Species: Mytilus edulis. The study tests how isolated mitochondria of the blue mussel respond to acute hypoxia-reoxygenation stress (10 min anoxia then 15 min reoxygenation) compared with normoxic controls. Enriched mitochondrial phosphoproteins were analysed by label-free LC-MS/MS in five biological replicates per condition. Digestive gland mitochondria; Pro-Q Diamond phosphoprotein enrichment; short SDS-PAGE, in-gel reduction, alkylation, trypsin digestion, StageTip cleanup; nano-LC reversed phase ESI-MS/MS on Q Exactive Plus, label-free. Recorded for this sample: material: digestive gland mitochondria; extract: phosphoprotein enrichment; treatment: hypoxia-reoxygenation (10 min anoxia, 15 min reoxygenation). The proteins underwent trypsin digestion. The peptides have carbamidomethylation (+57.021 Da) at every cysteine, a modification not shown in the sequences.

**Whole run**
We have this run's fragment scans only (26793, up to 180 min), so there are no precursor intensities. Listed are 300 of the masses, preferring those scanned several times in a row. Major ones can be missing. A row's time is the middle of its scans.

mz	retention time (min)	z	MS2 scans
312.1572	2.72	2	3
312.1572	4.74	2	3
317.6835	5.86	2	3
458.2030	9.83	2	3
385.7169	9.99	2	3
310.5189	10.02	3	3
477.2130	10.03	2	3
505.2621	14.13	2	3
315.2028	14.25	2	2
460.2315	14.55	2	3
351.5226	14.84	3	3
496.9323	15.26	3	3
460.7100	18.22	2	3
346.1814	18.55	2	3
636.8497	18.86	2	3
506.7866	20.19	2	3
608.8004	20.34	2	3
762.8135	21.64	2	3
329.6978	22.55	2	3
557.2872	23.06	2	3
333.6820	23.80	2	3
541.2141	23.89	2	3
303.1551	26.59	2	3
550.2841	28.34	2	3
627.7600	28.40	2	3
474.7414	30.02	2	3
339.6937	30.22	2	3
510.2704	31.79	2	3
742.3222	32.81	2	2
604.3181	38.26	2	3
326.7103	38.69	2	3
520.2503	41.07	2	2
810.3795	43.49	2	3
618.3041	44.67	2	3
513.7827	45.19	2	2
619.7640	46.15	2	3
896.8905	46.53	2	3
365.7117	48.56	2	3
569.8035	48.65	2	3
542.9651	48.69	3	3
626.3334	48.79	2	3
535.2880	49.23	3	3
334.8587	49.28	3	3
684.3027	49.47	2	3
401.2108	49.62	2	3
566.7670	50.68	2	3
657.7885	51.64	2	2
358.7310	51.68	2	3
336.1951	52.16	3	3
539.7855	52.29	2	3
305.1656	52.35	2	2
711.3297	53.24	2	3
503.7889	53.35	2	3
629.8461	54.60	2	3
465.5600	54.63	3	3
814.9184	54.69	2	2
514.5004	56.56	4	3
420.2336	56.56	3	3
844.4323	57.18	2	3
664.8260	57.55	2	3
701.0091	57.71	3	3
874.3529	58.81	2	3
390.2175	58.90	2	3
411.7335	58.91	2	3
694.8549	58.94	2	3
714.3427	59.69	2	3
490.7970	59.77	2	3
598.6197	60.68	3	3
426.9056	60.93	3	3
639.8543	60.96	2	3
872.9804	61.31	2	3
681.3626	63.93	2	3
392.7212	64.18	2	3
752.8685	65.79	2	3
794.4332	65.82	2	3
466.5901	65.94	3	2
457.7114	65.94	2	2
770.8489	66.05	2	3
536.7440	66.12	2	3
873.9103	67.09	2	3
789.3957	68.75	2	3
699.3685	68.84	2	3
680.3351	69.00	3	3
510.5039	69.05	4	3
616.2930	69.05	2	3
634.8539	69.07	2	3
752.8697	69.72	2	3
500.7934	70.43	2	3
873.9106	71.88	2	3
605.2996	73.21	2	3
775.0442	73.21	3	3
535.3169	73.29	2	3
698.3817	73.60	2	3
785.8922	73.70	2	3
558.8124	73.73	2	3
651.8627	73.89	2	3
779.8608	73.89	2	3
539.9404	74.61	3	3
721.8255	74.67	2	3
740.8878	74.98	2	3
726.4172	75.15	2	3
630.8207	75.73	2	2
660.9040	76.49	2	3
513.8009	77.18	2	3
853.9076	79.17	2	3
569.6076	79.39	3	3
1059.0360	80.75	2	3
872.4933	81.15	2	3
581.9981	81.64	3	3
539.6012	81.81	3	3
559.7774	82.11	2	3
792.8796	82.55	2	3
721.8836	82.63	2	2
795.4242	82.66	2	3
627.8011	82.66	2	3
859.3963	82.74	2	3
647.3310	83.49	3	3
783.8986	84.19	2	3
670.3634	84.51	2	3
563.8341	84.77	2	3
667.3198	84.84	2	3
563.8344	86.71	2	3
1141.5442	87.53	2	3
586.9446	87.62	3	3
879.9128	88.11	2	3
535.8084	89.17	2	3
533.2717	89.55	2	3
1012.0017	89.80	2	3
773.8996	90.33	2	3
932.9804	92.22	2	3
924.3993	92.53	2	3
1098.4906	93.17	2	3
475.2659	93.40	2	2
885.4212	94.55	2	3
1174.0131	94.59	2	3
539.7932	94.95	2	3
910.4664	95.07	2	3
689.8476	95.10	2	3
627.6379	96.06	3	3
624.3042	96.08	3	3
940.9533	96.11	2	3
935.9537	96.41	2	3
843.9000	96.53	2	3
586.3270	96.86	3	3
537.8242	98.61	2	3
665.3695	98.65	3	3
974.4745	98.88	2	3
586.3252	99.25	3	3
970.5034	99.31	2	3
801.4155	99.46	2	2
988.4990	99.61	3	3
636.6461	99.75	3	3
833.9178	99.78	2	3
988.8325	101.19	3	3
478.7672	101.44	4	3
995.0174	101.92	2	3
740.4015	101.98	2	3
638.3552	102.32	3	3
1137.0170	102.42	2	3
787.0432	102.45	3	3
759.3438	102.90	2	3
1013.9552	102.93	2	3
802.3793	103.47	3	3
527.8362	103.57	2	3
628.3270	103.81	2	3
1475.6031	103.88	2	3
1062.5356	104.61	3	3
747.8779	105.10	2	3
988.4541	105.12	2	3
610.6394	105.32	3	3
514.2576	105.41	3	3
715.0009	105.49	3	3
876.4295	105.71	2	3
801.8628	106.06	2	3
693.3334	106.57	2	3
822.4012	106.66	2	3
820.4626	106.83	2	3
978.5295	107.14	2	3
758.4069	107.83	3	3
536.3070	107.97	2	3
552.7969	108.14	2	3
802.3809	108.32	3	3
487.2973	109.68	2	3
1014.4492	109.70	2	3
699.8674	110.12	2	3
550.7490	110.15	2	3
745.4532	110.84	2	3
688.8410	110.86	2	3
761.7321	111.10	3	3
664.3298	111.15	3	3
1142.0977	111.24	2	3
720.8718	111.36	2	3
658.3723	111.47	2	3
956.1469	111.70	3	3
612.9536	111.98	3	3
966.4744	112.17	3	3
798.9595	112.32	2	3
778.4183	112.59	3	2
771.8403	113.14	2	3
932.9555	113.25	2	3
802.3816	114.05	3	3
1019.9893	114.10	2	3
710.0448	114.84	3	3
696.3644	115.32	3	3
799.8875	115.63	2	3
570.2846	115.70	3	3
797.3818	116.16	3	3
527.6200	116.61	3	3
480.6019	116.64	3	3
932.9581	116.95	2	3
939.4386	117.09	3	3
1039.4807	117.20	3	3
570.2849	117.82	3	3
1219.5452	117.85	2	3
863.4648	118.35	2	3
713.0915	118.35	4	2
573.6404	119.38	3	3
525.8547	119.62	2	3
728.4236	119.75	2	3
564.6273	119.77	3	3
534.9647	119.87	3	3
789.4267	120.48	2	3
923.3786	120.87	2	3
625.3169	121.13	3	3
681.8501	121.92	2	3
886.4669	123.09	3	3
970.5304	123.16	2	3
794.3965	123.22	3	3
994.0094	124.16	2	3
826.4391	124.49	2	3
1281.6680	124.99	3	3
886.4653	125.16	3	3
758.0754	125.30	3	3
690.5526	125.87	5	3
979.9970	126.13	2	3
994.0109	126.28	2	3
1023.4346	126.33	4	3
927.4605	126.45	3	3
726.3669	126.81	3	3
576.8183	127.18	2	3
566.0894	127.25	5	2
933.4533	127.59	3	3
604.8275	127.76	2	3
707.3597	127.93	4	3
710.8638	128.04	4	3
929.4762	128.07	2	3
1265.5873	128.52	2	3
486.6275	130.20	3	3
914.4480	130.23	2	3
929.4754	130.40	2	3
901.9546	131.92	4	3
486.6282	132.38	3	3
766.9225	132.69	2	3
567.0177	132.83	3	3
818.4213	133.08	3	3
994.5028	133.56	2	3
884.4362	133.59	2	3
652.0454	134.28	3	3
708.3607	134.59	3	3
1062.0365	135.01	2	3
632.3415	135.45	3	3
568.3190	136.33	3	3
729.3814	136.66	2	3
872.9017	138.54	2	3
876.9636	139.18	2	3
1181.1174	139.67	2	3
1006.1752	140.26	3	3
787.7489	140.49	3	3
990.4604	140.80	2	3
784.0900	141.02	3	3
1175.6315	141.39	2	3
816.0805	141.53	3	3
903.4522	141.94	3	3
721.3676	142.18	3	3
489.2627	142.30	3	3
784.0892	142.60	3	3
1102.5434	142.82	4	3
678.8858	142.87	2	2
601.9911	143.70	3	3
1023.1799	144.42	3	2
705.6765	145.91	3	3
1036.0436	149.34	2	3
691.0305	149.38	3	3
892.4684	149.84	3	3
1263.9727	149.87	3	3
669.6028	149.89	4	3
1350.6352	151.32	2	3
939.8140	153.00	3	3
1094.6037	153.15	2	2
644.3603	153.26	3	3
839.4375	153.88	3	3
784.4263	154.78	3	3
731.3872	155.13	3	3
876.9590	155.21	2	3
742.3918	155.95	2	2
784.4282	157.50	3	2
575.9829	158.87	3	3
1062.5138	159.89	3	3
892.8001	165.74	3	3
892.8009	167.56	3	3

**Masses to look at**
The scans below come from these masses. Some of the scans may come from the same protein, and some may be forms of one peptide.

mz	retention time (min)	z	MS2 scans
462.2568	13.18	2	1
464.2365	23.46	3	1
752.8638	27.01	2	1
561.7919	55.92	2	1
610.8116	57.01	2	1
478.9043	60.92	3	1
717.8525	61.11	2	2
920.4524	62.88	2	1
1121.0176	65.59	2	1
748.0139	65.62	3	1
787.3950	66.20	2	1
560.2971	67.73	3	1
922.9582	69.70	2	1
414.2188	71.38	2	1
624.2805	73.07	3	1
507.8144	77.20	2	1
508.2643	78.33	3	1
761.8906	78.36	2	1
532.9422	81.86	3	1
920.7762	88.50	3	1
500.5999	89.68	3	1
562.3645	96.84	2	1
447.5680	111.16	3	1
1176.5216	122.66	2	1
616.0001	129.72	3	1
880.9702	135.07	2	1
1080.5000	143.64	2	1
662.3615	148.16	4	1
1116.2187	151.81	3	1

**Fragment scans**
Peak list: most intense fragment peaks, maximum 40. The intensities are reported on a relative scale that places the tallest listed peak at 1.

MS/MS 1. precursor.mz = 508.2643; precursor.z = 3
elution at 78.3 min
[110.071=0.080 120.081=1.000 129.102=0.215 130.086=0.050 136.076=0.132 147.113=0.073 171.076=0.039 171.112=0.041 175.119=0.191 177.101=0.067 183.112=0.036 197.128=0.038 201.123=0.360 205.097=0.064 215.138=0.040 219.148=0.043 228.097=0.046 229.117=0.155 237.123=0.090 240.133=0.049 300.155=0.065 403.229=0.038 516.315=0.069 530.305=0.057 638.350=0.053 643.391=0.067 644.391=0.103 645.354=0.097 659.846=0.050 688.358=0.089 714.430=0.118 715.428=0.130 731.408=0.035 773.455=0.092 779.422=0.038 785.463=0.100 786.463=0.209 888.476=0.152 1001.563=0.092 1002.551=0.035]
Assigned peaks: y1 at 175.12, y3 at 403.23, y4 at 516.32, y5 at 645.35, y6 at 773.46, y7 at 888.48, y8 at 1001.56, y11(2+) at 659.85, y12(2+) at 688.36, b2 at 205.10, a2 at 177.10, internal ID-CO at 201.12, internal ID at 229.12, imm F at 120.08
Best match: FGSTEIDKELIDR (confidence 99%)
Protein: Tryptophan--tRNA ligase, cytoplasmic (MEDL_639, A0A8S3PQD7)

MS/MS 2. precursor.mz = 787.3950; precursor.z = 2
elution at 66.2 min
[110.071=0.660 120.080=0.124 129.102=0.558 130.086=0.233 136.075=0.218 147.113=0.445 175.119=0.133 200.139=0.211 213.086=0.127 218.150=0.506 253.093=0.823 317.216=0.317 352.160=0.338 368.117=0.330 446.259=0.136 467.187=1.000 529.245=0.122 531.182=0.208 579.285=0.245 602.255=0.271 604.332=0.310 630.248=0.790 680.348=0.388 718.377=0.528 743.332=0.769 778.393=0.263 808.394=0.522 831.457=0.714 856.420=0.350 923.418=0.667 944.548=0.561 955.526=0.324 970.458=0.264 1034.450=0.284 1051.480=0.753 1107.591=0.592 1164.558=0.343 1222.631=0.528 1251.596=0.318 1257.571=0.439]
Assigned peaks: y1 at 147.11, y2 at 218.15, y3 at 317.22, y4 at 446.26, y6 at 604.33, y7 at 718.38, y8 at 831.46, y9 at 944.55, y10 at 1107.59, y11 at 1222.63, y12(2+) at 680.35, b3 at 352.16, b4 at 467.19, b5 at 630.25, b6 at 743.33, b7 at 856.42, b8 at 970.46, b9(2+) at 529.25, b11 at 1257.57, y1-H2O at 129.10, y1-NH3 at 130.09, y2-H2O at 200.14, a5 at 602.26, p-H2O(2+) at 778.39, internal DH at 253.09, internal DHD at 368.12, internal DHDY at 531.18, imm H at 110.07, imm Y at 136.08
Best match: VDHDYILNSAEVAK (confidence 99%)
Protein: Protein HTATIP2 (MEDL_58837, A0A8S3UWW6)

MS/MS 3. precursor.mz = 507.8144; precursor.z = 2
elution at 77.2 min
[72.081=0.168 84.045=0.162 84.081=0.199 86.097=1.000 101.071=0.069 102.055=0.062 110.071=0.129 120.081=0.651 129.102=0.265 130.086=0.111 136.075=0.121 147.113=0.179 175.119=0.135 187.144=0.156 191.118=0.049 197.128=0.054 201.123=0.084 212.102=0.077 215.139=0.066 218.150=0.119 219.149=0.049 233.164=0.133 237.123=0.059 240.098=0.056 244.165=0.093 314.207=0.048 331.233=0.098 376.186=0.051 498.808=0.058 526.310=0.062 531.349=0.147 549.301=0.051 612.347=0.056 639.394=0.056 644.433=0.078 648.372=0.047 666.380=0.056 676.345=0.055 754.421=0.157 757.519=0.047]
Assigned peaks: y1 at 147.11, y2 at 218.15, y3 at 331.23, y5 at 531.35, y6 at 644.43, y7 at 757.52, y1-H2O at 129.10, y1-NH3 at 130.09, y2-NH3 at 201.12, y3-NH3 at 314.21, b2-H2O at 240.10, b6-H2O at 666.38, a1 at 101.07, p-H2O(2+) at 498.81, internal IT-CO at 187.14, internal IT-H2O at 197.13, internal IT at 215.14, imm V at 72.08, imm E-H2O at 84.05, imm K-NH3 at 84.08, imm L/I at 86.10, imm E at 102.06
Best match: QELITVLAK (confidence 99%)
Protein: Tryptophan--tRNA ligase, cytoplasmic (MEDL_639, A0A8S3PQD7)

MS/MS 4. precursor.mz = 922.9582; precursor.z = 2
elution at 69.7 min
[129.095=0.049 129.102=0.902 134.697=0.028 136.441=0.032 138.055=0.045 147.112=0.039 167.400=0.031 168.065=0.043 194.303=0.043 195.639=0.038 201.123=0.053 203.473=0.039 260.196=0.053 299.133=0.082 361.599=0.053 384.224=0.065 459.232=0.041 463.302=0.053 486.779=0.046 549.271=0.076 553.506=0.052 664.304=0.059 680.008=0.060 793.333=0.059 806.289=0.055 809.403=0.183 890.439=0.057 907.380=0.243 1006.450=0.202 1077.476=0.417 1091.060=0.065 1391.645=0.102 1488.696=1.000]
Assigned peaks: y1 at 147.11, y2 at 260.20, y4 at 549.27, y6 at 793.33, y7 at 907.38, y8 at 1006.45, y9 at 1077.48, y12 at 1391.65, y13 at 1488.70, y1-H2O at 129.10, a2 at 201.12, internal PSN at 299.13
Best match: DLKPSNIAVNEDCELK (confidence 99%)
Protein: mitogen-activated protein kinase (MEDL_46140, A0A8S3TJ04)

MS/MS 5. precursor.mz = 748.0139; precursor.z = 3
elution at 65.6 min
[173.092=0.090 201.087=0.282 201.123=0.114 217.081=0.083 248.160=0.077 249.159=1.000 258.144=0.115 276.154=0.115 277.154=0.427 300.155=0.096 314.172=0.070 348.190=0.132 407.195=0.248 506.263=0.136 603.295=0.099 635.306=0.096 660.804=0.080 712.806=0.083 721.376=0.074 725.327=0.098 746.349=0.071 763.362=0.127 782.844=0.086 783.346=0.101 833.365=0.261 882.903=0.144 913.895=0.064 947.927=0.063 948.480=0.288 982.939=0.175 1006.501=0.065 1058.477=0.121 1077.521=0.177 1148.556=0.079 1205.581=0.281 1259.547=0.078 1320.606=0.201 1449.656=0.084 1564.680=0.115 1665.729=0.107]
Assigned peaks: y2 at 276.15, y3 at 407.20, y4 at 506.26, y5 at 635.31, y6 at 763.36, y8 at 948.48, y9 at 1077.52, y10 at 1148.56, y11 at 1205.58, y11(2+) at 603.30, y12 at 1320.61, y12(2+) at 660.80, y13 at 1449.66, y13(2+) at 725.33, y14 at 1564.68, y14(2+) at 782.84, y15 at 1665.73, y15(2+) at 833.37, y16(2+) at 882.90, y18(2+) at 982.94, b2 at 277.15, b3 at 348.19, y2-H2O at 258.14, a2 at 249.16, internal AE-CO at 173.09, internal AE at 201.09, internal VT at 201.12, internal TD at 217.08, internal AEV at 300.16, internal LAE at 314.17, y14(2+) isotope at 783.35
Best match: YLAEVTDEDGAEGKQEVMEK at M+1 (confidence 99%)
Protein: YWHAB_Q_Z (MEDL_691, A0A8S3PR18)

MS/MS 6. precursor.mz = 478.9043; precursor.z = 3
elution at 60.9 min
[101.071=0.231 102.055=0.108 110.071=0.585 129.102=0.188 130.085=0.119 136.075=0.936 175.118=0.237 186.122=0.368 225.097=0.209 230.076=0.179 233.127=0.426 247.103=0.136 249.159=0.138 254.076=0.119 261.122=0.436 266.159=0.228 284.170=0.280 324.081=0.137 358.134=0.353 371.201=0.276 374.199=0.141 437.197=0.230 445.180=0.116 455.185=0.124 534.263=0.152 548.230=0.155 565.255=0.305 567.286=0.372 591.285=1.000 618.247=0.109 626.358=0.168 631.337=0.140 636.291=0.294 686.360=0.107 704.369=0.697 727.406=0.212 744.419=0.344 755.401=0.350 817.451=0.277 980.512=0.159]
Assigned peaks: y2 at 284.17, y3 at 371.20, y4 at 534.26, y5 at 591.29, y6 at 704.37, y7 at 817.45, y8 at 980.51, b2 at 230.08, b3 at 358.13, b4 at 455.19, b5 at 618.25, y1-H2O at 129.10, y1-NH3 at 130.09, y2-H2O at 266.16, y6-H2O at 686.36, internal SH at 225.10, internal PY-CO at 233.13, internal PY at 261.12, internal GYSH at 445.18, imm Q at 101.07, imm H at 110.07, imm Y at 136.08
Best match: NDQPYILGYSHK (confidence 99%)
Protein: C1q domain-containing protein (MEDL_44965, A0A8S3TFF3)

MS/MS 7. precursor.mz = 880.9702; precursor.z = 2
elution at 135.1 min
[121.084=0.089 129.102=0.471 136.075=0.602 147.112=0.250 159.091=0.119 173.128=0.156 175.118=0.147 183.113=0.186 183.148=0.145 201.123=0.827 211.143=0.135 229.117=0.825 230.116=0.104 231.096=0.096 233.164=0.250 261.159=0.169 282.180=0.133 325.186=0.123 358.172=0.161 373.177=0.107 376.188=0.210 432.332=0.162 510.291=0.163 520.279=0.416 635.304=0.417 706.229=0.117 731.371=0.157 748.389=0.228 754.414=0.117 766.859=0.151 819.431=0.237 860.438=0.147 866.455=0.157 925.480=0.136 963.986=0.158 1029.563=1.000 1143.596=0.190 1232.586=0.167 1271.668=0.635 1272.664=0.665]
Assigned peaks: y1 at 147.11, y4 at 520.28, y5 at 635.30, y6 at 748.39, y7 at 819.43, y9 at 1029.56, y10 at 1143.60, y12 at 1271.67, b2 at 229.12, b3 at 376.19, b7 at 731.37, y1-H2O at 129.10, b3-H2O at 358.17, a2 at 201.12, internal PL-CO at 183.15, internal PL at 211.14, internal FI-CO at 233.16, internal FI at 261.16, internal PLA at 282.18, internal NPL at 325.19, internal PLAID at 510.29, y12 isotope at 1272.66
Best match: EVFIGANPLAIDLMEK at M+1 (confidence 99%)
Protein: mitogen-activated protein kinase (MEDL_46140, A0A8S3TJ04)

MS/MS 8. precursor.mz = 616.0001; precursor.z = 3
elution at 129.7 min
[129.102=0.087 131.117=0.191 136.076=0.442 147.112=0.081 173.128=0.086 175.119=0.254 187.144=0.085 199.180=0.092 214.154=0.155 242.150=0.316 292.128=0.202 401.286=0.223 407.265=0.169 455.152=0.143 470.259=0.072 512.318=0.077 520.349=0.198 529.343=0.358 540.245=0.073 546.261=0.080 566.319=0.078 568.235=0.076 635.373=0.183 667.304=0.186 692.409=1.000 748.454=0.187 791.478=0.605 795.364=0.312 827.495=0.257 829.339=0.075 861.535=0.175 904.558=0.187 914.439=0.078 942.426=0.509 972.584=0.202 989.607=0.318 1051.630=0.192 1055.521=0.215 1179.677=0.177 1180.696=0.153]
Assigned peaks: y1 at 175.12, y3 at 401.29, y4 at 529.34, y5 at 692.41, y6 at 791.48, y7 at 904.56, y8 at 1051.63, y9 at 1179.68, b5 at 568.24, b6 at 667.30, b7 at 795.36, b8 at 942.43, b9 at 1055.52, y4-NH3 at 512.32, a2 at 173.13, a8 at 914.44, internal YQ at 292.13, internal SDDH at 455.15, imm Y at 136.08
Best match: LSDDHVQFLVYQILR (confidence 99%)
Protein: mitogen-activated protein kinase (MEDL_46140, A0A8S3TJ04)
Further peaks fit a co-eluting peptide: LQQLLDIFIK (2+), giving y1 at 147.11, b2 at 242.15, y3 at 407.27, y4 at 520.35, y5 at 635.37, y6 at 748.45, y8 at 989.61

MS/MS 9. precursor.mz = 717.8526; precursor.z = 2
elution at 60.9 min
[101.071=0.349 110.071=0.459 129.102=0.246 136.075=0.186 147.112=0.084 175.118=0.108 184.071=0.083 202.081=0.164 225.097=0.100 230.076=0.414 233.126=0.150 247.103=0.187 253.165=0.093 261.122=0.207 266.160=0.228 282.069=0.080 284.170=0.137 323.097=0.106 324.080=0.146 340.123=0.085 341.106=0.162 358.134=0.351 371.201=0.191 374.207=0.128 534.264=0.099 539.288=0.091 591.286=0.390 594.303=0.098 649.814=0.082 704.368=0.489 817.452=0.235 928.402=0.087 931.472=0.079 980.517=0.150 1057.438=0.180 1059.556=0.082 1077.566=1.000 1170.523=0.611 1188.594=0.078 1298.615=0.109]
The same neutral mass as scan 6, at another charge and at about the same time. Recurring here: scan 6's b3, y2, y3, y4, y5, y6, y7 and y8.
Assigned peaks: y1 at 147.11, y2 at 284.17, y3 at 371.20, y4 at 534.26, y5 at 591.29, y6 at 704.37, y7 at 817.45, y8 at 980.52, y9 at 1077.57, y9(2+) at 539.29, b2 at 230.08, b3 at 358.13, y1-H2O at 129.10, y9-H2O at 1059.56, y10-NH3 at 1188.59, b3-H2O at 340.12, b3-NH3 at 341.11, a2 at 202.08, internal SH at 225.10, internal PY-CO at 233.13, internal PY at 261.12, internal PYI at 374.21, imm Q at 101.07, imm H at 110.07, imm Y at 136.08
Best match: NDQPYILGYSHK (confidence 99%)
Protein: C1q domain-containing protein (MEDL_44965, A0A8S3TFF3)
Further peaks fit a co-eluting peptide: HKLEEYAQMMR (2+), giving y1 at 175.12, b2 at 266.16, y7 at 928.40, y8 at 1057.44, y9 at 1170.52, y10 at 1298.62

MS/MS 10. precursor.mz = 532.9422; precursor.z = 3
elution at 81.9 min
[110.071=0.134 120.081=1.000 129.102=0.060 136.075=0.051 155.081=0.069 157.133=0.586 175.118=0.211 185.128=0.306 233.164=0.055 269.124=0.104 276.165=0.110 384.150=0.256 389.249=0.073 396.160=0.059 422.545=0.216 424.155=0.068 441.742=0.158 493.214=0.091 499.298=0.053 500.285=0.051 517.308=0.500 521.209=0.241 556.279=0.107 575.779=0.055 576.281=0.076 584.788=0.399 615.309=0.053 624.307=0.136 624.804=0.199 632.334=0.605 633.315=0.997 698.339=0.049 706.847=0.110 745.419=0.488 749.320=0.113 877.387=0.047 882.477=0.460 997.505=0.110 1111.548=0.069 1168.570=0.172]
Assigned peaks: y1 at 175.12, y2 at 276.17, y3 at 389.25, y4 at 517.31, y5 at 632.33, y6 at 745.42, y7 at 882.48, y7(2+) at 441.74, y8 at 997.51, y9 at 1111.55, y9(2+) at 556.28, y10 at 1168.57, y10(2+) at 584.79, y11(2+) at 633.32, y11(3+) at 422.55, y12(2+) at 706.85, b2 at 185.13, y4-H2O at 499.30, y4-NH3 at 500.29, y5-NH3 at 615.31, y10-H2O(2+) at 575.78, y11-H2O(2+) at 624.31, y11-NH3(2+) at 624.80, y12-NH3(2+) at 698.34, a2 at 157.13, internal PG at 155.08, internal PGN at 269.12, internal PGND at 384.15, internal GNDH at 424.16, internal PGNDH at 521.21, imm H at 110.07, imm F at 120.08, y10-H2O(2+) isotope at 576.28
Best match: ALFPGNDHIDQLTR (confidence 99%)
Protein: mitogen-activated protein kinase (MEDL_46140, A0A8S3TJ04)

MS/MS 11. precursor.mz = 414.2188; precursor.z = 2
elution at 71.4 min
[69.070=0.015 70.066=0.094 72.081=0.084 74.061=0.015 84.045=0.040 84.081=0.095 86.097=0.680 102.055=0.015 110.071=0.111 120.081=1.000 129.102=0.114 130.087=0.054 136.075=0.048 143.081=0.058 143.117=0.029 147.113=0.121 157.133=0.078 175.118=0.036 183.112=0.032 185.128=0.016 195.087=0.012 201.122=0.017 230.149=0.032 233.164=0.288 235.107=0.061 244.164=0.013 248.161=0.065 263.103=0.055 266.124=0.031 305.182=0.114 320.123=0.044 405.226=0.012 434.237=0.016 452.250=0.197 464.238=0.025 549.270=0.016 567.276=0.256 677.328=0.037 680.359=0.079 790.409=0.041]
Assigned peaks: y1 at 147.11, y2 at 248.16, y3 at 305.18, y4 at 452.25, y5 at 567.28, y6 at 680.36, y1-H2O at 129.10, y1-NH3 at 130.09, y2-H2O at 230.15, y4-H2O at 434.24, y5-H2O at 549.27, a2 at 233.16, internal DF-CO at 235.11, internal DF at 263.10, internal DFG at 320.12, imm T at 74.06, imm K-NH3 at 84.08, imm L/I at 86.10, imm F at 120.08
Best match: FIDFGTK (confidence 99%)
Protein: Protein-serine/threonine kinase (MEDL_25261, A0A8S3RQB4)

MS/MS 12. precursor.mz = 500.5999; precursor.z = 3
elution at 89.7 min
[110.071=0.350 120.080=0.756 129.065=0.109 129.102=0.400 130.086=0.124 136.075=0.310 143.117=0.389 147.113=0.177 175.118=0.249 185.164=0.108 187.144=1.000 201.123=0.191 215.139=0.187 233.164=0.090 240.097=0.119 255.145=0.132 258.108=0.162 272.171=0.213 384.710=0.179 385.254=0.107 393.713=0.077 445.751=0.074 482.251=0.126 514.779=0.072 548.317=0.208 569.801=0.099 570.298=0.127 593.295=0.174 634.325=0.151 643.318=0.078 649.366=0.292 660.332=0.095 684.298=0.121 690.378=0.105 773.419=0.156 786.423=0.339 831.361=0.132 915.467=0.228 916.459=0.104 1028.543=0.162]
Assigned peaks: y1 at 175.12, y2 at 272.17, y3 at 385.25, y4 at 548.32, y5 at 649.37, y6 at 786.42, y6(2+) at 393.71, y7 at 915.47, y8 at 1028.54, y8(2+) at 514.78, y10(2+) at 643.32, b2 at 215.14, y2-NH3 at 255.15, y6-H2O(2+) at 384.71, y9-H2O(2+) at 569.80, y9-NH3(2+) at 570.30, y10-H2O(2+) at 634.33, a2 at 187.14, internal EQ-H2O at 240.10, internal EQ at 258.11, imm H at 110.07, imm Y at 136.08
Best match: TLEQLEHTYLPR (confidence 99%)
Protein: EXOC6 (MEDL_2349, A0A8S3PUD8)

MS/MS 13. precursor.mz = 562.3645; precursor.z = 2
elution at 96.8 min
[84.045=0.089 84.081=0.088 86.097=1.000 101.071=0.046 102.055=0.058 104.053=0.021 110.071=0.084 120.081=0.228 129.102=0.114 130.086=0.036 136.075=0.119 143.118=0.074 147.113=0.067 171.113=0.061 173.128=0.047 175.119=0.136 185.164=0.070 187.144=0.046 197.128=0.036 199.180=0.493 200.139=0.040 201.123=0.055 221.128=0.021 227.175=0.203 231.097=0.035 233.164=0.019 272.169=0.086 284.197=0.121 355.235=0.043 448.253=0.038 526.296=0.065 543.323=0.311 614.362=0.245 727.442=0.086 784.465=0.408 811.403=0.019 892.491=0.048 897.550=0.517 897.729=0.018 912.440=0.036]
Assigned peaks: y1 at 175.12, y5 at 543.32, y5(2+) at 272.17, y6 at 614.36, y7 at 727.44, y8 at 784.47, y9 at 897.55, b2 at 227.18, y5-NH3 at 526.30, a2 at 199.18, internal LG-CO at 143.12, internal LG at 171.11, internal ILG at 284.20, internal LGLA at 355.24, imm L/I at 86.10
Best match: LILGLAPTGLR (confidence 99%)
Protein: SLC5A11 (MEDL_37269, A0A8S3SZE4)

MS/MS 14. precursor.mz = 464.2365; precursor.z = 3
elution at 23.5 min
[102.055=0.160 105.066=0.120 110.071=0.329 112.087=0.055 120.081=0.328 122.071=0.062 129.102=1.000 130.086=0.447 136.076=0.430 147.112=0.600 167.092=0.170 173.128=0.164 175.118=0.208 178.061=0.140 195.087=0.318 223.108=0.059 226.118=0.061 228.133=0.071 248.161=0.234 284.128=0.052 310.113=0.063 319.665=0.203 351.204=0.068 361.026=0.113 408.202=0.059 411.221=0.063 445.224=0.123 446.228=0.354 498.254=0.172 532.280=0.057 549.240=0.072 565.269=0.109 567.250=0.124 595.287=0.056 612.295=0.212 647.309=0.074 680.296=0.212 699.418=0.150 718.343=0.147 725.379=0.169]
Assigned peaks: y1 at 147.11, y2 at 248.16, y3 at 411.22, y4 at 498.25, y5 at 612.30, y6 at 725.38, y11(3+) at 445.22, b2 at 195.09, b3 at 310.11, b5 at 567.25, b5(2+) at 284.13, y1-H2O at 129.10, y1-NH3 at 130.09, b5-H2O at 549.24, a2 at 167.09, internal LN at 228.13, imm E at 102.06, imm H at 110.07, imm Y at 136.08
Best match: GHDKEVLNSYTK (confidence 99%)
Protein: Small ribosomal subunit protein uS10m (MEDL_7535, A0A8S3Q755)

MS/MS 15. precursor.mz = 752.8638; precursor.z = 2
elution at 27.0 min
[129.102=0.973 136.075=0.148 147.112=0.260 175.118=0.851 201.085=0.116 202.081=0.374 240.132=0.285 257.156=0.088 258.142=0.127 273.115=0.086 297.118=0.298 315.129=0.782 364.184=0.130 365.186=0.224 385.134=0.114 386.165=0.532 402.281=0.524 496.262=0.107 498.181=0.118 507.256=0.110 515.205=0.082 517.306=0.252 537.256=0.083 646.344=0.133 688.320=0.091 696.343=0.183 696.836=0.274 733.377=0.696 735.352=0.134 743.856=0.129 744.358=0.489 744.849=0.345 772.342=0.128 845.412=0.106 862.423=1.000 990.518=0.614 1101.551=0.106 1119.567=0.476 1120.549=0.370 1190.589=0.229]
Assigned peaks: y1 at 175.12, y3 at 402.28, y4 at 517.31, y5 at 646.34, y6 at 733.38, y7 at 862.42, y8 at 990.52, y9 at 1119.57, y10 at 1190.59, y12(2+) at 696.34, b2 at 201.09, b3 at 315.13, b4 at 386.17, b5 at 515.21, b7 at 772.34, y9-H2O at 1101.55, b3-H2O at 297.12, b5-NH3 at 498.18, p-H2O(2+) at 743.86, p-NH3(2+) at 744.36, internal SN at 202.08, internal EK-H2O at 240.13, internal EK at 258.14
Best match: [Acetyl]-ASNAEKESEDVKR (confidence 99%)
Protein: Tryptophan--tRNA ligase, cytoplasmic (MEDL_639, A0A8S3PQD7)

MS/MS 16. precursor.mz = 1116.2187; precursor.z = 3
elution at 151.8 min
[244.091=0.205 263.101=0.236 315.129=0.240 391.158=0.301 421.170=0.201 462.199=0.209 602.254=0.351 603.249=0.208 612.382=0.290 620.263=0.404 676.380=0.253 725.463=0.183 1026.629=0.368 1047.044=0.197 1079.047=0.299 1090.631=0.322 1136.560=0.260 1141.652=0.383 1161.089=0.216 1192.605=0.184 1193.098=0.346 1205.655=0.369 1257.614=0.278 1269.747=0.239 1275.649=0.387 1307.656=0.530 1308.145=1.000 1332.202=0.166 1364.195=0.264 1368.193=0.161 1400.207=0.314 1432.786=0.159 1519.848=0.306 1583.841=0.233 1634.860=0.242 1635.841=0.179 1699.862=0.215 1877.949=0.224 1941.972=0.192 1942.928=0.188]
Assigned peaks: y5 at 676.38, y9 at 1090.63, y10 at 1205.66, y13 at 1583.84, y16 at 1941.97, y20(2+) at 1192.61, y22(2+) at 1307.66, y23(2+) at 1364.20, b4 at 421.17, b6 at 620.26, y5-CH4SO at 612.38, y6-CH4SO at 725.46, y9-CH4SO at 1026.63, y10-CH4SO at 1141.65, y11-CH4SO at 1269.75, y13-CH4SO at 1519.85, y16-CH4SO at 1877.95, y22-CH4SO(2+) at 1275.65, b6-H2O at 602.25, b6-NH3 at 603.25, internal DQA at 315.13, internal FDQ at 391.16, internal AFDQ at 462.20, y20(2+) isotope at 1193.10
Best match: SAFDQAITELDTLNEDSYKDSTLIM[Oxidation]QLLR (confidence 90%)
Protein: YWHAB_Q_Z (MEDL_691, A0A8S3PR18)

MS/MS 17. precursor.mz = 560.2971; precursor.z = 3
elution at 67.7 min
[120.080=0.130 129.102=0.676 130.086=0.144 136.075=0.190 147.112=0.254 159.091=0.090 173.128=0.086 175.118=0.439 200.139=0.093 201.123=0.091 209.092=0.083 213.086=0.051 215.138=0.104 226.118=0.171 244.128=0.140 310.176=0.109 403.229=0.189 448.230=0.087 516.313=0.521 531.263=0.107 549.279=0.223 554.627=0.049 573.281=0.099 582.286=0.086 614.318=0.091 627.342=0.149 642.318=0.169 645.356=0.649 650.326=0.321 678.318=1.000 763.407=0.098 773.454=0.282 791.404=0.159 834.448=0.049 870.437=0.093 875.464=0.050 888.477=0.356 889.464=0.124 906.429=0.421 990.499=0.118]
Against scan 1, the neutral mass is about 156.10 Da heavier. Recurring here: scan 1's y1, y3, y4, y5, y6 and y7.
Assigned peaks: y1 at 175.12, y3 at 403.23, y4 at 516.31, y5 at 645.36, y6 at 773.45, y7 at 888.48, b4 at 448.23, b5 at 549.28, b6 at 678.32, b7 at 791.40, b8 at 906.43, b10(2+) at 582.29, y5-H2O at 627.34, b5-H2O at 531.26, b10-H2O(2+) at 573.28, a6 at 650.33, a7 at 763.41, internal DK at 244.13, imm F at 120.08
Best match: RFGSTEIDKELIDR (confidence 99%)
Protein: Tryptophan--tRNA ligase, cytoplasmic (MEDL_639, A0A8S3PQD7)

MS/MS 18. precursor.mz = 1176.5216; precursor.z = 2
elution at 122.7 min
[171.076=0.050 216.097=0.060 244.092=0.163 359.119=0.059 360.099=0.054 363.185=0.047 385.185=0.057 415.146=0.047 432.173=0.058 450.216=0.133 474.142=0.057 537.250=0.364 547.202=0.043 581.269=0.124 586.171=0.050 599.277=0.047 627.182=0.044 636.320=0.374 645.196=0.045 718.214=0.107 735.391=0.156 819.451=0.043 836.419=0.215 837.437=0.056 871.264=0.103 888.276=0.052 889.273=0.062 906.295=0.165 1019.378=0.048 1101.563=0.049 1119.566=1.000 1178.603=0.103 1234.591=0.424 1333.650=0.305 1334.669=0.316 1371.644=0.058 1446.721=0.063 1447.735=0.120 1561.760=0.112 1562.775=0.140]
Assigned peaks: y3 at 363.19, y4 at 450.22, y5 at 537.25, y6 at 636.32, y7 at 735.39, y8 at 836.42, y10 at 1119.57, y11 at 1234.59, y12 at 1333.65, y13 at 1446.72, y14 at 1561.76, b4 at 432.17, b5 at 547.20, b8 at 906.30, b9 at 1019.38, y10-H2O at 1101.56, b2-H2O at 171.08, b4-NH3 at 415.15, b6-NH3 at 645.20, b8-H2O at 888.28, b8-NH3 at 889.27, internal TN at 216.10, internal NE at 244.09, internal NED at 359.12, internal EDD at 360.10, internal PWT at 385.19, internal NEDD at 474.14, y14 isotope at 1562.78
Best match: STNEDDEDIVDPWTVVSSSEK (confidence 99%)
Protein: Tryptophan--tRNA ligase, cytoplasmic (MEDL_639, A0A8S3PQD7)

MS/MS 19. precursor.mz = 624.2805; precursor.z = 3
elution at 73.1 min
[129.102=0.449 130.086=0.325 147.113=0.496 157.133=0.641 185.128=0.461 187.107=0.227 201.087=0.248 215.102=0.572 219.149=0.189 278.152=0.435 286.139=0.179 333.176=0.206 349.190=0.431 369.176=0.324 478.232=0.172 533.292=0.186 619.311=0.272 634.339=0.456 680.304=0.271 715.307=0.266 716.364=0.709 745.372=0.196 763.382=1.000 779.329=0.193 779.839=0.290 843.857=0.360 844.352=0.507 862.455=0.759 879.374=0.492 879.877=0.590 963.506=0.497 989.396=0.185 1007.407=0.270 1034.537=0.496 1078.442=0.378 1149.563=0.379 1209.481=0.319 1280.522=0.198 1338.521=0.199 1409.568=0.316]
Assigned peaks: y1 at 147.11, y2 at 278.15, y3 at 349.19, y4 at 478.23, y6 at 680.30, y12(2+) at 715.31, y13(2+) at 779.33, y14(2+) at 843.86, y15(2+) at 879.37, b2 at 185.13, y1-H2O at 129.10, y1-NH3 at 130.09, a2 at 157.13, y14(2+) isotope at 844.35, y15(2+) isotope at 879.88
Best match: LAEQAERYDDMAEAMK (confidence 90%); alternatively IAEQAERFDDM[Oxidation]AEAMK (confidence 5%)
Protein: YWHAB_Q_Z (MEDL_691, A0A8S3PR18)
Further peaks fit a co-eluting peptide: VDATVETSLGEK (2+), giving b2 at 215.10, b3 at 286.14, y3 at 333.18, y5 at 533.29, y6 at 634.34, y7 at 763.38, y8 at 862.46, y10 at 1034.54, y11 at 1149.56

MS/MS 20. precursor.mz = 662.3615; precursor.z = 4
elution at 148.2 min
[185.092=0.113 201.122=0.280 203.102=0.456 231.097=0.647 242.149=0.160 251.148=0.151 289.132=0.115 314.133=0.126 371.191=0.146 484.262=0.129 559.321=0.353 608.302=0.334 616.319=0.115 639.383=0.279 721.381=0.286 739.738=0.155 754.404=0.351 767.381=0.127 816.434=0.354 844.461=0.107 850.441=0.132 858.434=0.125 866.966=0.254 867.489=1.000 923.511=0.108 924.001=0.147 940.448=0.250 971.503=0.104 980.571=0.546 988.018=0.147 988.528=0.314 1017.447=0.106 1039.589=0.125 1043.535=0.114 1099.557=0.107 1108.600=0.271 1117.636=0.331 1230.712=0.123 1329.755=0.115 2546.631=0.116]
Assigned peaks: y5 at 639.38, y6 at 754.40, y7 at 867.49, y8 at 980.57, y9 at 1117.64, y9(2+) at 559.32, y10 at 1230.71, y14(2+) at 866.97, y15(2+) at 923.51, y16(2+) at 988.02, y18(2+) at 1108.60, b2 at 201.12, y17-NH3(2+) at 1043.54, internal TT-H2O at 185.09, internal TT at 203.10, internal TE at 231.10, internal LQ at 242.15, internal LH at 251.15, internal CK at 289.13, internal ELQ at 371.19, y16(2+) isotope at 988.53
Best match: VTTELQEICKDVLHLLDEHLLK (confidence 99%)
Protein: YWHAB_Q_Z (MEDL_691, A0A8S3PR18)

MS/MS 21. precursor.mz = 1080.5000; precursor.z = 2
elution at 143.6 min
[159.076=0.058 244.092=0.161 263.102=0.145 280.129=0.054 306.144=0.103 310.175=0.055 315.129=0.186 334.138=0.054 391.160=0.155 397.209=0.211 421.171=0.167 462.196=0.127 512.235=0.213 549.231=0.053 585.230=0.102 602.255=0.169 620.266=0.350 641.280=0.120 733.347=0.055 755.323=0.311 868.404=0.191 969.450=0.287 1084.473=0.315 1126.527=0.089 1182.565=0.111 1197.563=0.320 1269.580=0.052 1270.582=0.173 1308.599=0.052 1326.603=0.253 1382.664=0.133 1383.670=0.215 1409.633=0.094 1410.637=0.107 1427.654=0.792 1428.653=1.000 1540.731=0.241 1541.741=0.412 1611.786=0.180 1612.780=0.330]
Relative to scan 16, the neutral mass is about 1186.65 Da lighter. Shared peaks include scan 16's b4 and b6. Moved by the same mass: that scan's y16 to 755.32 (y6 here).
Assigned peaks: y2 at 310.18, y3 at 397.21, y4 at 512.24, y5 at 641.28, y6 at 755.32, y7 at 868.40, y8 at 969.45, y9 at 1084.47, y10 at 1197.56, y11 at 1326.60, y12 at 1427.65, y13 at 1540.73, y14 at 1611.79, b2 at 159.08, b3 at 306.14, b4 at 421.17, b5 at 549.23, b6 at 620.27, b7 at 733.35, y11-H2O at 1308.60, y12-H2O at 1409.63, y12-NH3 at 1410.64, b6-H2O at 602.26, internal DQ at 244.09, internal FD at 263.10, internal DQA at 315.13, internal AFD at 334.14, internal FDQ at 391.16, internal AFDQ at 462.20, y12 isotope at 1428.65, y13 isotope at 1541.74, y14 isotope at 1612.78
Best match: SAFDQAITELDTLNEDSYK (confidence 99%)
Protein: YWHAB_Q_Z (MEDL_691, A0A8S3PR18)

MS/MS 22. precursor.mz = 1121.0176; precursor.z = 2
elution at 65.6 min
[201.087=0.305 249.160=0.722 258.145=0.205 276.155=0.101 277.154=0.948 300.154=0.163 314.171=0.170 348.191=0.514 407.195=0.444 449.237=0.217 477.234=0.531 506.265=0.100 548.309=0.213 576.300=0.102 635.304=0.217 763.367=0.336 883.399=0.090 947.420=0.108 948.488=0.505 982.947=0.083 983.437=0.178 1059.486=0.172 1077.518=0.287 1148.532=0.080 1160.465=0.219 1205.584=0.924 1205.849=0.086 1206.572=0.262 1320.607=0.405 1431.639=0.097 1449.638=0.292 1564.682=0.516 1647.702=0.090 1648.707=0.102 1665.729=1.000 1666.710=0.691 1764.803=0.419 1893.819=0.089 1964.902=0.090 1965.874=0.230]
Assigned peaks: y2 at 276.16, y3 at 407.20, y4 at 506.27, y5 at 635.30, y6 at 763.37, y8 at 948.49, y9 at 1077.52, y11 at 1205.58, y12 at 1320.61, y13 at 1449.64, y14 at 1564.68, y15 at 1665.73, y16 at 1764.80, y17 at 1893.82, y17(2+) at 947.42, y18 at 1964.90, y18(2+) at 982.95, b2 at 277.15, b3 at 348.19, b4 at 477.23, b5 at 576.30, b18 at 1965.87, b18(2+) at 983.44, y2-H2O at 258.15, y13-H2O at 1431.64, y15-H2O at 1647.70, y15-NH3 at 1648.71, a2 at 249.16, a4 at 449.24, a5 at 548.31, internal AE at 201.09, internal AEV at 300.15, internal LAE at 314.17
Best match: YLAEVTDEDGAEGKQEVMEK (confidence 99%)
Protein: YWHAB_Q_Z (MEDL_691, A0A8S3PR18)

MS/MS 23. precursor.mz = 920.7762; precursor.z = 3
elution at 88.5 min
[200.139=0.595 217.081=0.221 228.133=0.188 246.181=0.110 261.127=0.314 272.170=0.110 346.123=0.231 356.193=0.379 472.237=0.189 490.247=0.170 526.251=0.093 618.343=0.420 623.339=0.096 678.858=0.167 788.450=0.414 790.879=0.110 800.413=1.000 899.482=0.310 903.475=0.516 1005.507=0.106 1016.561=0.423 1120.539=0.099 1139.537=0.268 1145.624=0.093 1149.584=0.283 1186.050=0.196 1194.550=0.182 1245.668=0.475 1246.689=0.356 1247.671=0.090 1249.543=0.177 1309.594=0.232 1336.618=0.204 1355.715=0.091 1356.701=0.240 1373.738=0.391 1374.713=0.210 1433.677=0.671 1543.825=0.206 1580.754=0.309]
Assigned peaks: y2 at 246.18, y4 at 490.25, y5 at 618.34, y7 at 788.45, y8 at 903.48, y9 at 1016.56, y11 at 1245.67, y11(2+) at 623.34, y12 at 1373.74, y14 at 1543.83, b2 at 228.13, b3 at 356.19, y4-H2O at 472.24, y12-H2O at 1355.72, y12-NH3 at 1356.70, y12-NH3(2+) at 678.86, y21-NH3(2+) at 1194.55, b22-NH3(2+) at 1249.54, a2 at 200.14
Best match: NLQQCEDNNTGIQTQLDAVKDEVK (confidence 90%)
Protein: Uncharacterized protein (MEDL_46492, A0A8S3TJJ4)

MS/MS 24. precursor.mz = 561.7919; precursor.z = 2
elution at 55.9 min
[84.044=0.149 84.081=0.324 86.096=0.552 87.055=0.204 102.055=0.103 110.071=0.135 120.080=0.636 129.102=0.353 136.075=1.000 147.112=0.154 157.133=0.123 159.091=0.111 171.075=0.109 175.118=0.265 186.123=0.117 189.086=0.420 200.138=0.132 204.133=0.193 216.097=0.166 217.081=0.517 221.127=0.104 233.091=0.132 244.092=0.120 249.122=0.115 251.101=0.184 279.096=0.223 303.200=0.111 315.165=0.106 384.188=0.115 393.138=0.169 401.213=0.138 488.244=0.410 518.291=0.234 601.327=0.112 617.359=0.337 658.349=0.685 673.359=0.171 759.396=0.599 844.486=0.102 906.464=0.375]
Assigned peaks: y1 at 147.11, y2 at 204.13, y3 at 303.20, y5 at 518.29, y6 at 617.36, y8 at 844.49, b2 at 279.10, b3 at 393.14, y1-H2O at 129.10, y2-H2O at 186.12, a2 at 251.10, internal VTN at 315.17, imm K-NH3 at 84.08, imm L/I at 86.10, imm N at 87.06, imm Y at 136.08
Best match: YDNIVTNVGK (confidence 99%)
Protein: C1QL (MEDL_26231, A0A8S3RZK1)

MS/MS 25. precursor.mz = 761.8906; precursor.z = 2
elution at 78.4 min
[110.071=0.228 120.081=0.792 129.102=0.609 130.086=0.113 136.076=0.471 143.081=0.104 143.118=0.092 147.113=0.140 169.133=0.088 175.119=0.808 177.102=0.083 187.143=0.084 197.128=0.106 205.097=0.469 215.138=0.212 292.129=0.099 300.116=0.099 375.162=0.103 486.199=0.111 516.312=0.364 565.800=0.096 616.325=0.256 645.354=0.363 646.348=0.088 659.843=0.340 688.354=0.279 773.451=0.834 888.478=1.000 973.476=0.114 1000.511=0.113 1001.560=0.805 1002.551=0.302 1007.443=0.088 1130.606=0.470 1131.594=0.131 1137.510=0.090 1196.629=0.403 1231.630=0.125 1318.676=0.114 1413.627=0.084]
Same neutral mass as scan 1, in a different charge state and at about the same time. Shared peaks include that scan's y1, y4, y5, y6, y7, y8, y11(2+) and y12(2+).
Assigned peaks: y1 at 175.12, y4 at 516.31, y5 at 645.35, y6 at 773.45, y7 at 888.48, y8 at 1001.56, y9 at 1130.61, y9(2+) at 565.80, y10 at 1231.63, y10(2+) at 616.33, y11 at 1318.68, y11(2+) at 659.84, y12(2+) at 688.35, b2 at 205.10, b3 at 292.13, b4-H2O at 375.16, a2 at 177.10, imm F at 120.08
Best match: FGSTEIDKELIDR (confidence 99%)
Protein: Tryptophan--tRNA ligase, cytoplasmic (MEDL_639, A0A8S3PQD7)

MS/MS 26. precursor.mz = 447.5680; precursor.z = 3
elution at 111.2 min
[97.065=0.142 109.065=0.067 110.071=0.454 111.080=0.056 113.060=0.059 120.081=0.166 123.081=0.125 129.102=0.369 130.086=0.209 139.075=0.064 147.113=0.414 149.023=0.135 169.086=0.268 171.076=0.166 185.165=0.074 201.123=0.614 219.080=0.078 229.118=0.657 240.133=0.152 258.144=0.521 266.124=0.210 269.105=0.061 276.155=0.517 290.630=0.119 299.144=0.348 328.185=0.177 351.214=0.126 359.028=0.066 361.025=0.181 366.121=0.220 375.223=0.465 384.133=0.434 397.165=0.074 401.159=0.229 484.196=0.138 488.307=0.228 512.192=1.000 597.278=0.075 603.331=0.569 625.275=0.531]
Assigned peaks: y1 at 147.11, y2 at 276.16, y3 at 375.22, y4 at 488.31, y5 at 603.33, b3 at 384.13, b4 at 512.19, b5 at 625.28, y1-H2O at 129.10, y1-NH3 at 130.09, y2-H2O at 258.14, b3-H2O at 366.12, a2 at 219.08, a4 at 484.20, a5 at 597.28, internal LD-CO at 201.12, internal LD at 229.12, internal HQ at 266.12, internal MH at 269.11, internal DLV at 328.19, internal MHQ at 397.17, imm H at 110.07
Best match: DMHQILDLVEK (confidence 99%)
Protein: Tryptophan--tRNA ligase, cytoplasmic (MEDL_639, A0A8S3PQD7)

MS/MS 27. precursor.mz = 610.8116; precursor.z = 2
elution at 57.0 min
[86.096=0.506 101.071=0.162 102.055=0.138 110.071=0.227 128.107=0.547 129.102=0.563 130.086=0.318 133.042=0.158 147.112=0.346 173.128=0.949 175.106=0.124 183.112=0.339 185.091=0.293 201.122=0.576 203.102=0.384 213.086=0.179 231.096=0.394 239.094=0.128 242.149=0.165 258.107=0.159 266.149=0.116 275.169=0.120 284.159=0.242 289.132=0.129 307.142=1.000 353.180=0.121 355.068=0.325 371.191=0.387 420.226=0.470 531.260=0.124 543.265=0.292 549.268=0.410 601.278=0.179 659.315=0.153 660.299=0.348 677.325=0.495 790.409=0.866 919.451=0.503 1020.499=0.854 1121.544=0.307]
Assigned peaks: y1 at 147.11, y2 at 307.14, y3 at 420.23, y4 at 549.27, y5 at 677.33, y6 at 790.41, y7 at 919.45, y8 at 1020.50, y9 at 1121.54, b2 at 201.12, y1-H2O at 129.10, y1-NH3 at 130.09, y2-H2O at 289.13, y4-H2O at 531.26, y5-H2O at 659.32, y5-NH3 at 660.30, b2-H2O at 183.11, b3-H2O at 284.16, a2 at 173.13, internal TT-CO at 175.11, internal TT-H2O at 185.09, internal TT at 203.10, internal TE-H2O at 213.09, internal TE at 231.10, internal LQ at 242.15, internal QE at 258.11, internal ELQ-H2O at 353.18, internal ELQ at 371.19, imm L/I at 86.10, imm Q at 101.07, imm E at 102.06, imm C(cam) at 133.04
Best match: VTTELQEICK (confidence 99%)
Protein: YWHAB_Q_Z (MEDL_691, A0A8S3PR18)

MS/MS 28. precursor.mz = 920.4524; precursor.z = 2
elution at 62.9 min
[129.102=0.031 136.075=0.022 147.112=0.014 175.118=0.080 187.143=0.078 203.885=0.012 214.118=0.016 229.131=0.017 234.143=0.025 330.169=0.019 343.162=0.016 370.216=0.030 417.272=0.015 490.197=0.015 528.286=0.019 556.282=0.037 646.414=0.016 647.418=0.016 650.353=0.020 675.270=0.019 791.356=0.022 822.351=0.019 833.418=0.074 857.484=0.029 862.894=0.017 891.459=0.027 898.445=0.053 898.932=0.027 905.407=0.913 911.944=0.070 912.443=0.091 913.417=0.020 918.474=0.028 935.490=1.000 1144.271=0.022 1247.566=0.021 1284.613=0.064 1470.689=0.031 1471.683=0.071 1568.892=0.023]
Assigned peaks: y1 at 175.12, y6 at 650.35, y9 at 935.49, y12 at 1284.61, y14 at 1470.69, b2 at 214.12, b3 at 370.22, b5 at 556.28, b8 at 905.41, b12 at 1247.57, y2-NH3 at 229.13, y9-NH3 at 918.47, a5 at 528.29, p-NH3(2+) at 911.94, internal PSTG at 343.16, imm Y at 136.08, p-NH3(2+) isotope at 912.44
Best match: VNRGEAYDPSTGVFTAR (confidence 90%)
Protein: C1q domain-containing protein (MEDL_44965, A0A8S3TFF3)

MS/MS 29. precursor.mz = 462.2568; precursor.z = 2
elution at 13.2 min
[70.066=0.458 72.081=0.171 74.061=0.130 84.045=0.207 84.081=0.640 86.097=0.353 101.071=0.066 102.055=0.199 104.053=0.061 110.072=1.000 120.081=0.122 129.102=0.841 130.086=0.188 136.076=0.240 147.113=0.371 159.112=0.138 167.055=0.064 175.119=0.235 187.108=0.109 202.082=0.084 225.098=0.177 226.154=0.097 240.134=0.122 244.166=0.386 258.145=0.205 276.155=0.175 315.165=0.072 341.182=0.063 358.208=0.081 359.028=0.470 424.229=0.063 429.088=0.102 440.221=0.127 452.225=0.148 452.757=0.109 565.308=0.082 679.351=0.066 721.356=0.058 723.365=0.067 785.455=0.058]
Assigned peaks: y1 at 147.11, y2 at 244.17, y3 at 358.21, y7 at 785.46, b2 at 225.10, b4 at 452.23, b5 at 565.31, b6 at 679.35, y1-H2O at 129.10, y1-NH3 at 130.09, y2-H2O at 226.15, y3-NH3 at 341.18, a4 at 424.23, p-H2O(2+) at 452.76, internal SN at 202.08, internal SNL at 315.17, imm P at 70.07, imm K-NH3 at 84.08, imm L/I at 86.10, imm H at 110.07
Best match: HSNLINPK at M+1 (confidence 90%)
Protein: NAD-dependent epimerase/dehydratase domain-containing protein (MEDL_16944, A0A8S3R3C0)

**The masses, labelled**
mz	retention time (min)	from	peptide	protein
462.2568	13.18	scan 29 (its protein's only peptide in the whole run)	HSNLINPK at M+1	NAD-dependent epimerase/dehydratase domain-containing protein (A0A8S3R3C0) (rests on one peptide)
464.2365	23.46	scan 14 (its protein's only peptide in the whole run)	GHDKEVLNSYTK	Small ribosomal subunit protein uS10m (A0A8S3Q755) (rests on one peptide)
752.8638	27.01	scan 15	[Acetyl]-ASNAEKESEDVKR	Tryptophan--tRNA ligase, cytoplasmic (A0A8S3PQD7)
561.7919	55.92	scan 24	YDNIVTNVGK	C1QL (A0A8S3RZK1)
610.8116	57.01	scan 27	VTTELQEICK	YWHAB_Q_Z (A0A8S3PR18)
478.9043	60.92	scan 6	NDQPYILGYSHK	C1q domain-containing protein (A0A8S3TFF3)
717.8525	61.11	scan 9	NDQPYILGYSHK	C1q domain-containing protein (A0A8S3TFF3)
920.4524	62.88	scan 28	VNRGEAYDPSTGVFTAR	C1q domain-containing protein (A0A8S3TFF3)
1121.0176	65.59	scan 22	YLAEVTDEDGAEGKQEVMEK	YWHAB_Q_Z (A0A8S3PR18)
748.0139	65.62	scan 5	YLAEVTDEDGAEGKQEVMEK at M+1	YWHAB_Q_Z (A0A8S3PR18)
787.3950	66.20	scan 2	VDHDYILNSAEVAK	Protein HTATIP2 (A0A8S3UWW6)
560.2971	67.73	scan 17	RFGSTEIDKELIDR	Tryptophan--tRNA ligase, cytoplasmic (A0A8S3PQD7)
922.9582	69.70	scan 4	DLKPSNIAVNEDCELK	mitogen-activated protein kinase (A0A8S3TJ04)
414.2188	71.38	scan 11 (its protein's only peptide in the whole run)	FIDFGTK	Protein-serine/threonine kinase (A0A8S3RQB4) (rests on one peptide)
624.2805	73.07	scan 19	LAEQAERYDDMAEAMK	YWHAB_Q_Z (A0A8S3PR18)
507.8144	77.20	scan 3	QELITVLAK	Tryptophan--tRNA ligase, cytoplasmic (A0A8S3PQD7)
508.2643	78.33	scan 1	FGSTEIDKELIDR	Tryptophan--tRNA ligase, cytoplasmic (A0A8S3PQD7)
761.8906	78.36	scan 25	FGSTEIDKELIDR	Tryptophan--tRNA ligase, cytoplasmic (A0A8S3PQD7)
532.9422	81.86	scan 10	ALFPGNDHIDQLTR	mitogen-activated protein kinase (A0A8S3TJ04)
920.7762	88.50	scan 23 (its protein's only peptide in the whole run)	NLQQCEDNNTGIQTQLDAVKDEVK	Uncharacterized protein (A0A8S3TJJ4) (rests on one peptide)
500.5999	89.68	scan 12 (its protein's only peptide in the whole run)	TLEQLEHTYLPR	EXOC6 (A0A8S3PUD8) (rests on one peptide)
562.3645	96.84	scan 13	LILGLAPTGLR	SLC5A11 (A0A8S3SZE4)
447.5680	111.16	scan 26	DMHQILDLVEK	Tryptophan--tRNA ligase, cytoplasmic (A0A8S3PQD7)
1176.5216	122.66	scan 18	STNEDDEDIVDPWTVVSSSEK	Tryptophan--tRNA ligase, cytoplasmic (A0A8S3PQD7)
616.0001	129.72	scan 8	LSDDHVQFLVYQILR	mitogen-activated protein kinase (A0A8S3TJ04)
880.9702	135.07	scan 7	EVFIGANPLAIDLMEK at M+1	mitogen-activated protein kinase (A0A8S3TJ04)
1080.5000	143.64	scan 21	SAFDQAITELDTLNEDSYK	YWHAB_Q_Z (A0A8S3PR18)
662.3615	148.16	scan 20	VTTELQEICKDVLHLLDEHLLK	YWHAB_Q_Z (A0A8S3PR18)
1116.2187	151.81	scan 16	SAFDQAITELDTLNEDSYKDSTLIM[Oxidation]QLLR	YWHAB_Q_Z (A0A8S3PR18)

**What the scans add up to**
- Scans 1, 3, 15, 17, 18, 25 and 26: 6 peptides of Tryptophan--tRNA ligase, cytoplasmic (MEDL_639, A0A8S3PQD7). These scans cover residues 2-35, 45-58, 81-91 and 371-379 of its 409 residues.
- Scans 4, 7, 8 and 10: 4 peptides of mitogen-activated protein kinase (MEDL_46140, A0A8S3TJ04). These scans cover residues 123-137, 151-166, 222-235 and 273-288 of its 352 residues.
- Scans 5, 16, 19, 20, 21, 22 and 27: 6 peptides of YWHAB_Q_Z (MEDL_691, A0A8S3PR18). These scans cover residues 19-34, 93-114, 140-159 and 209-237 of its 260 residues.
- Scans 6, 9 and 28: 2 peptides of C1q domain-containing protein (MEDL_44965, A0A8S3TFF3). These scans cover residues 74-90 and 116-127 of its 176 residues.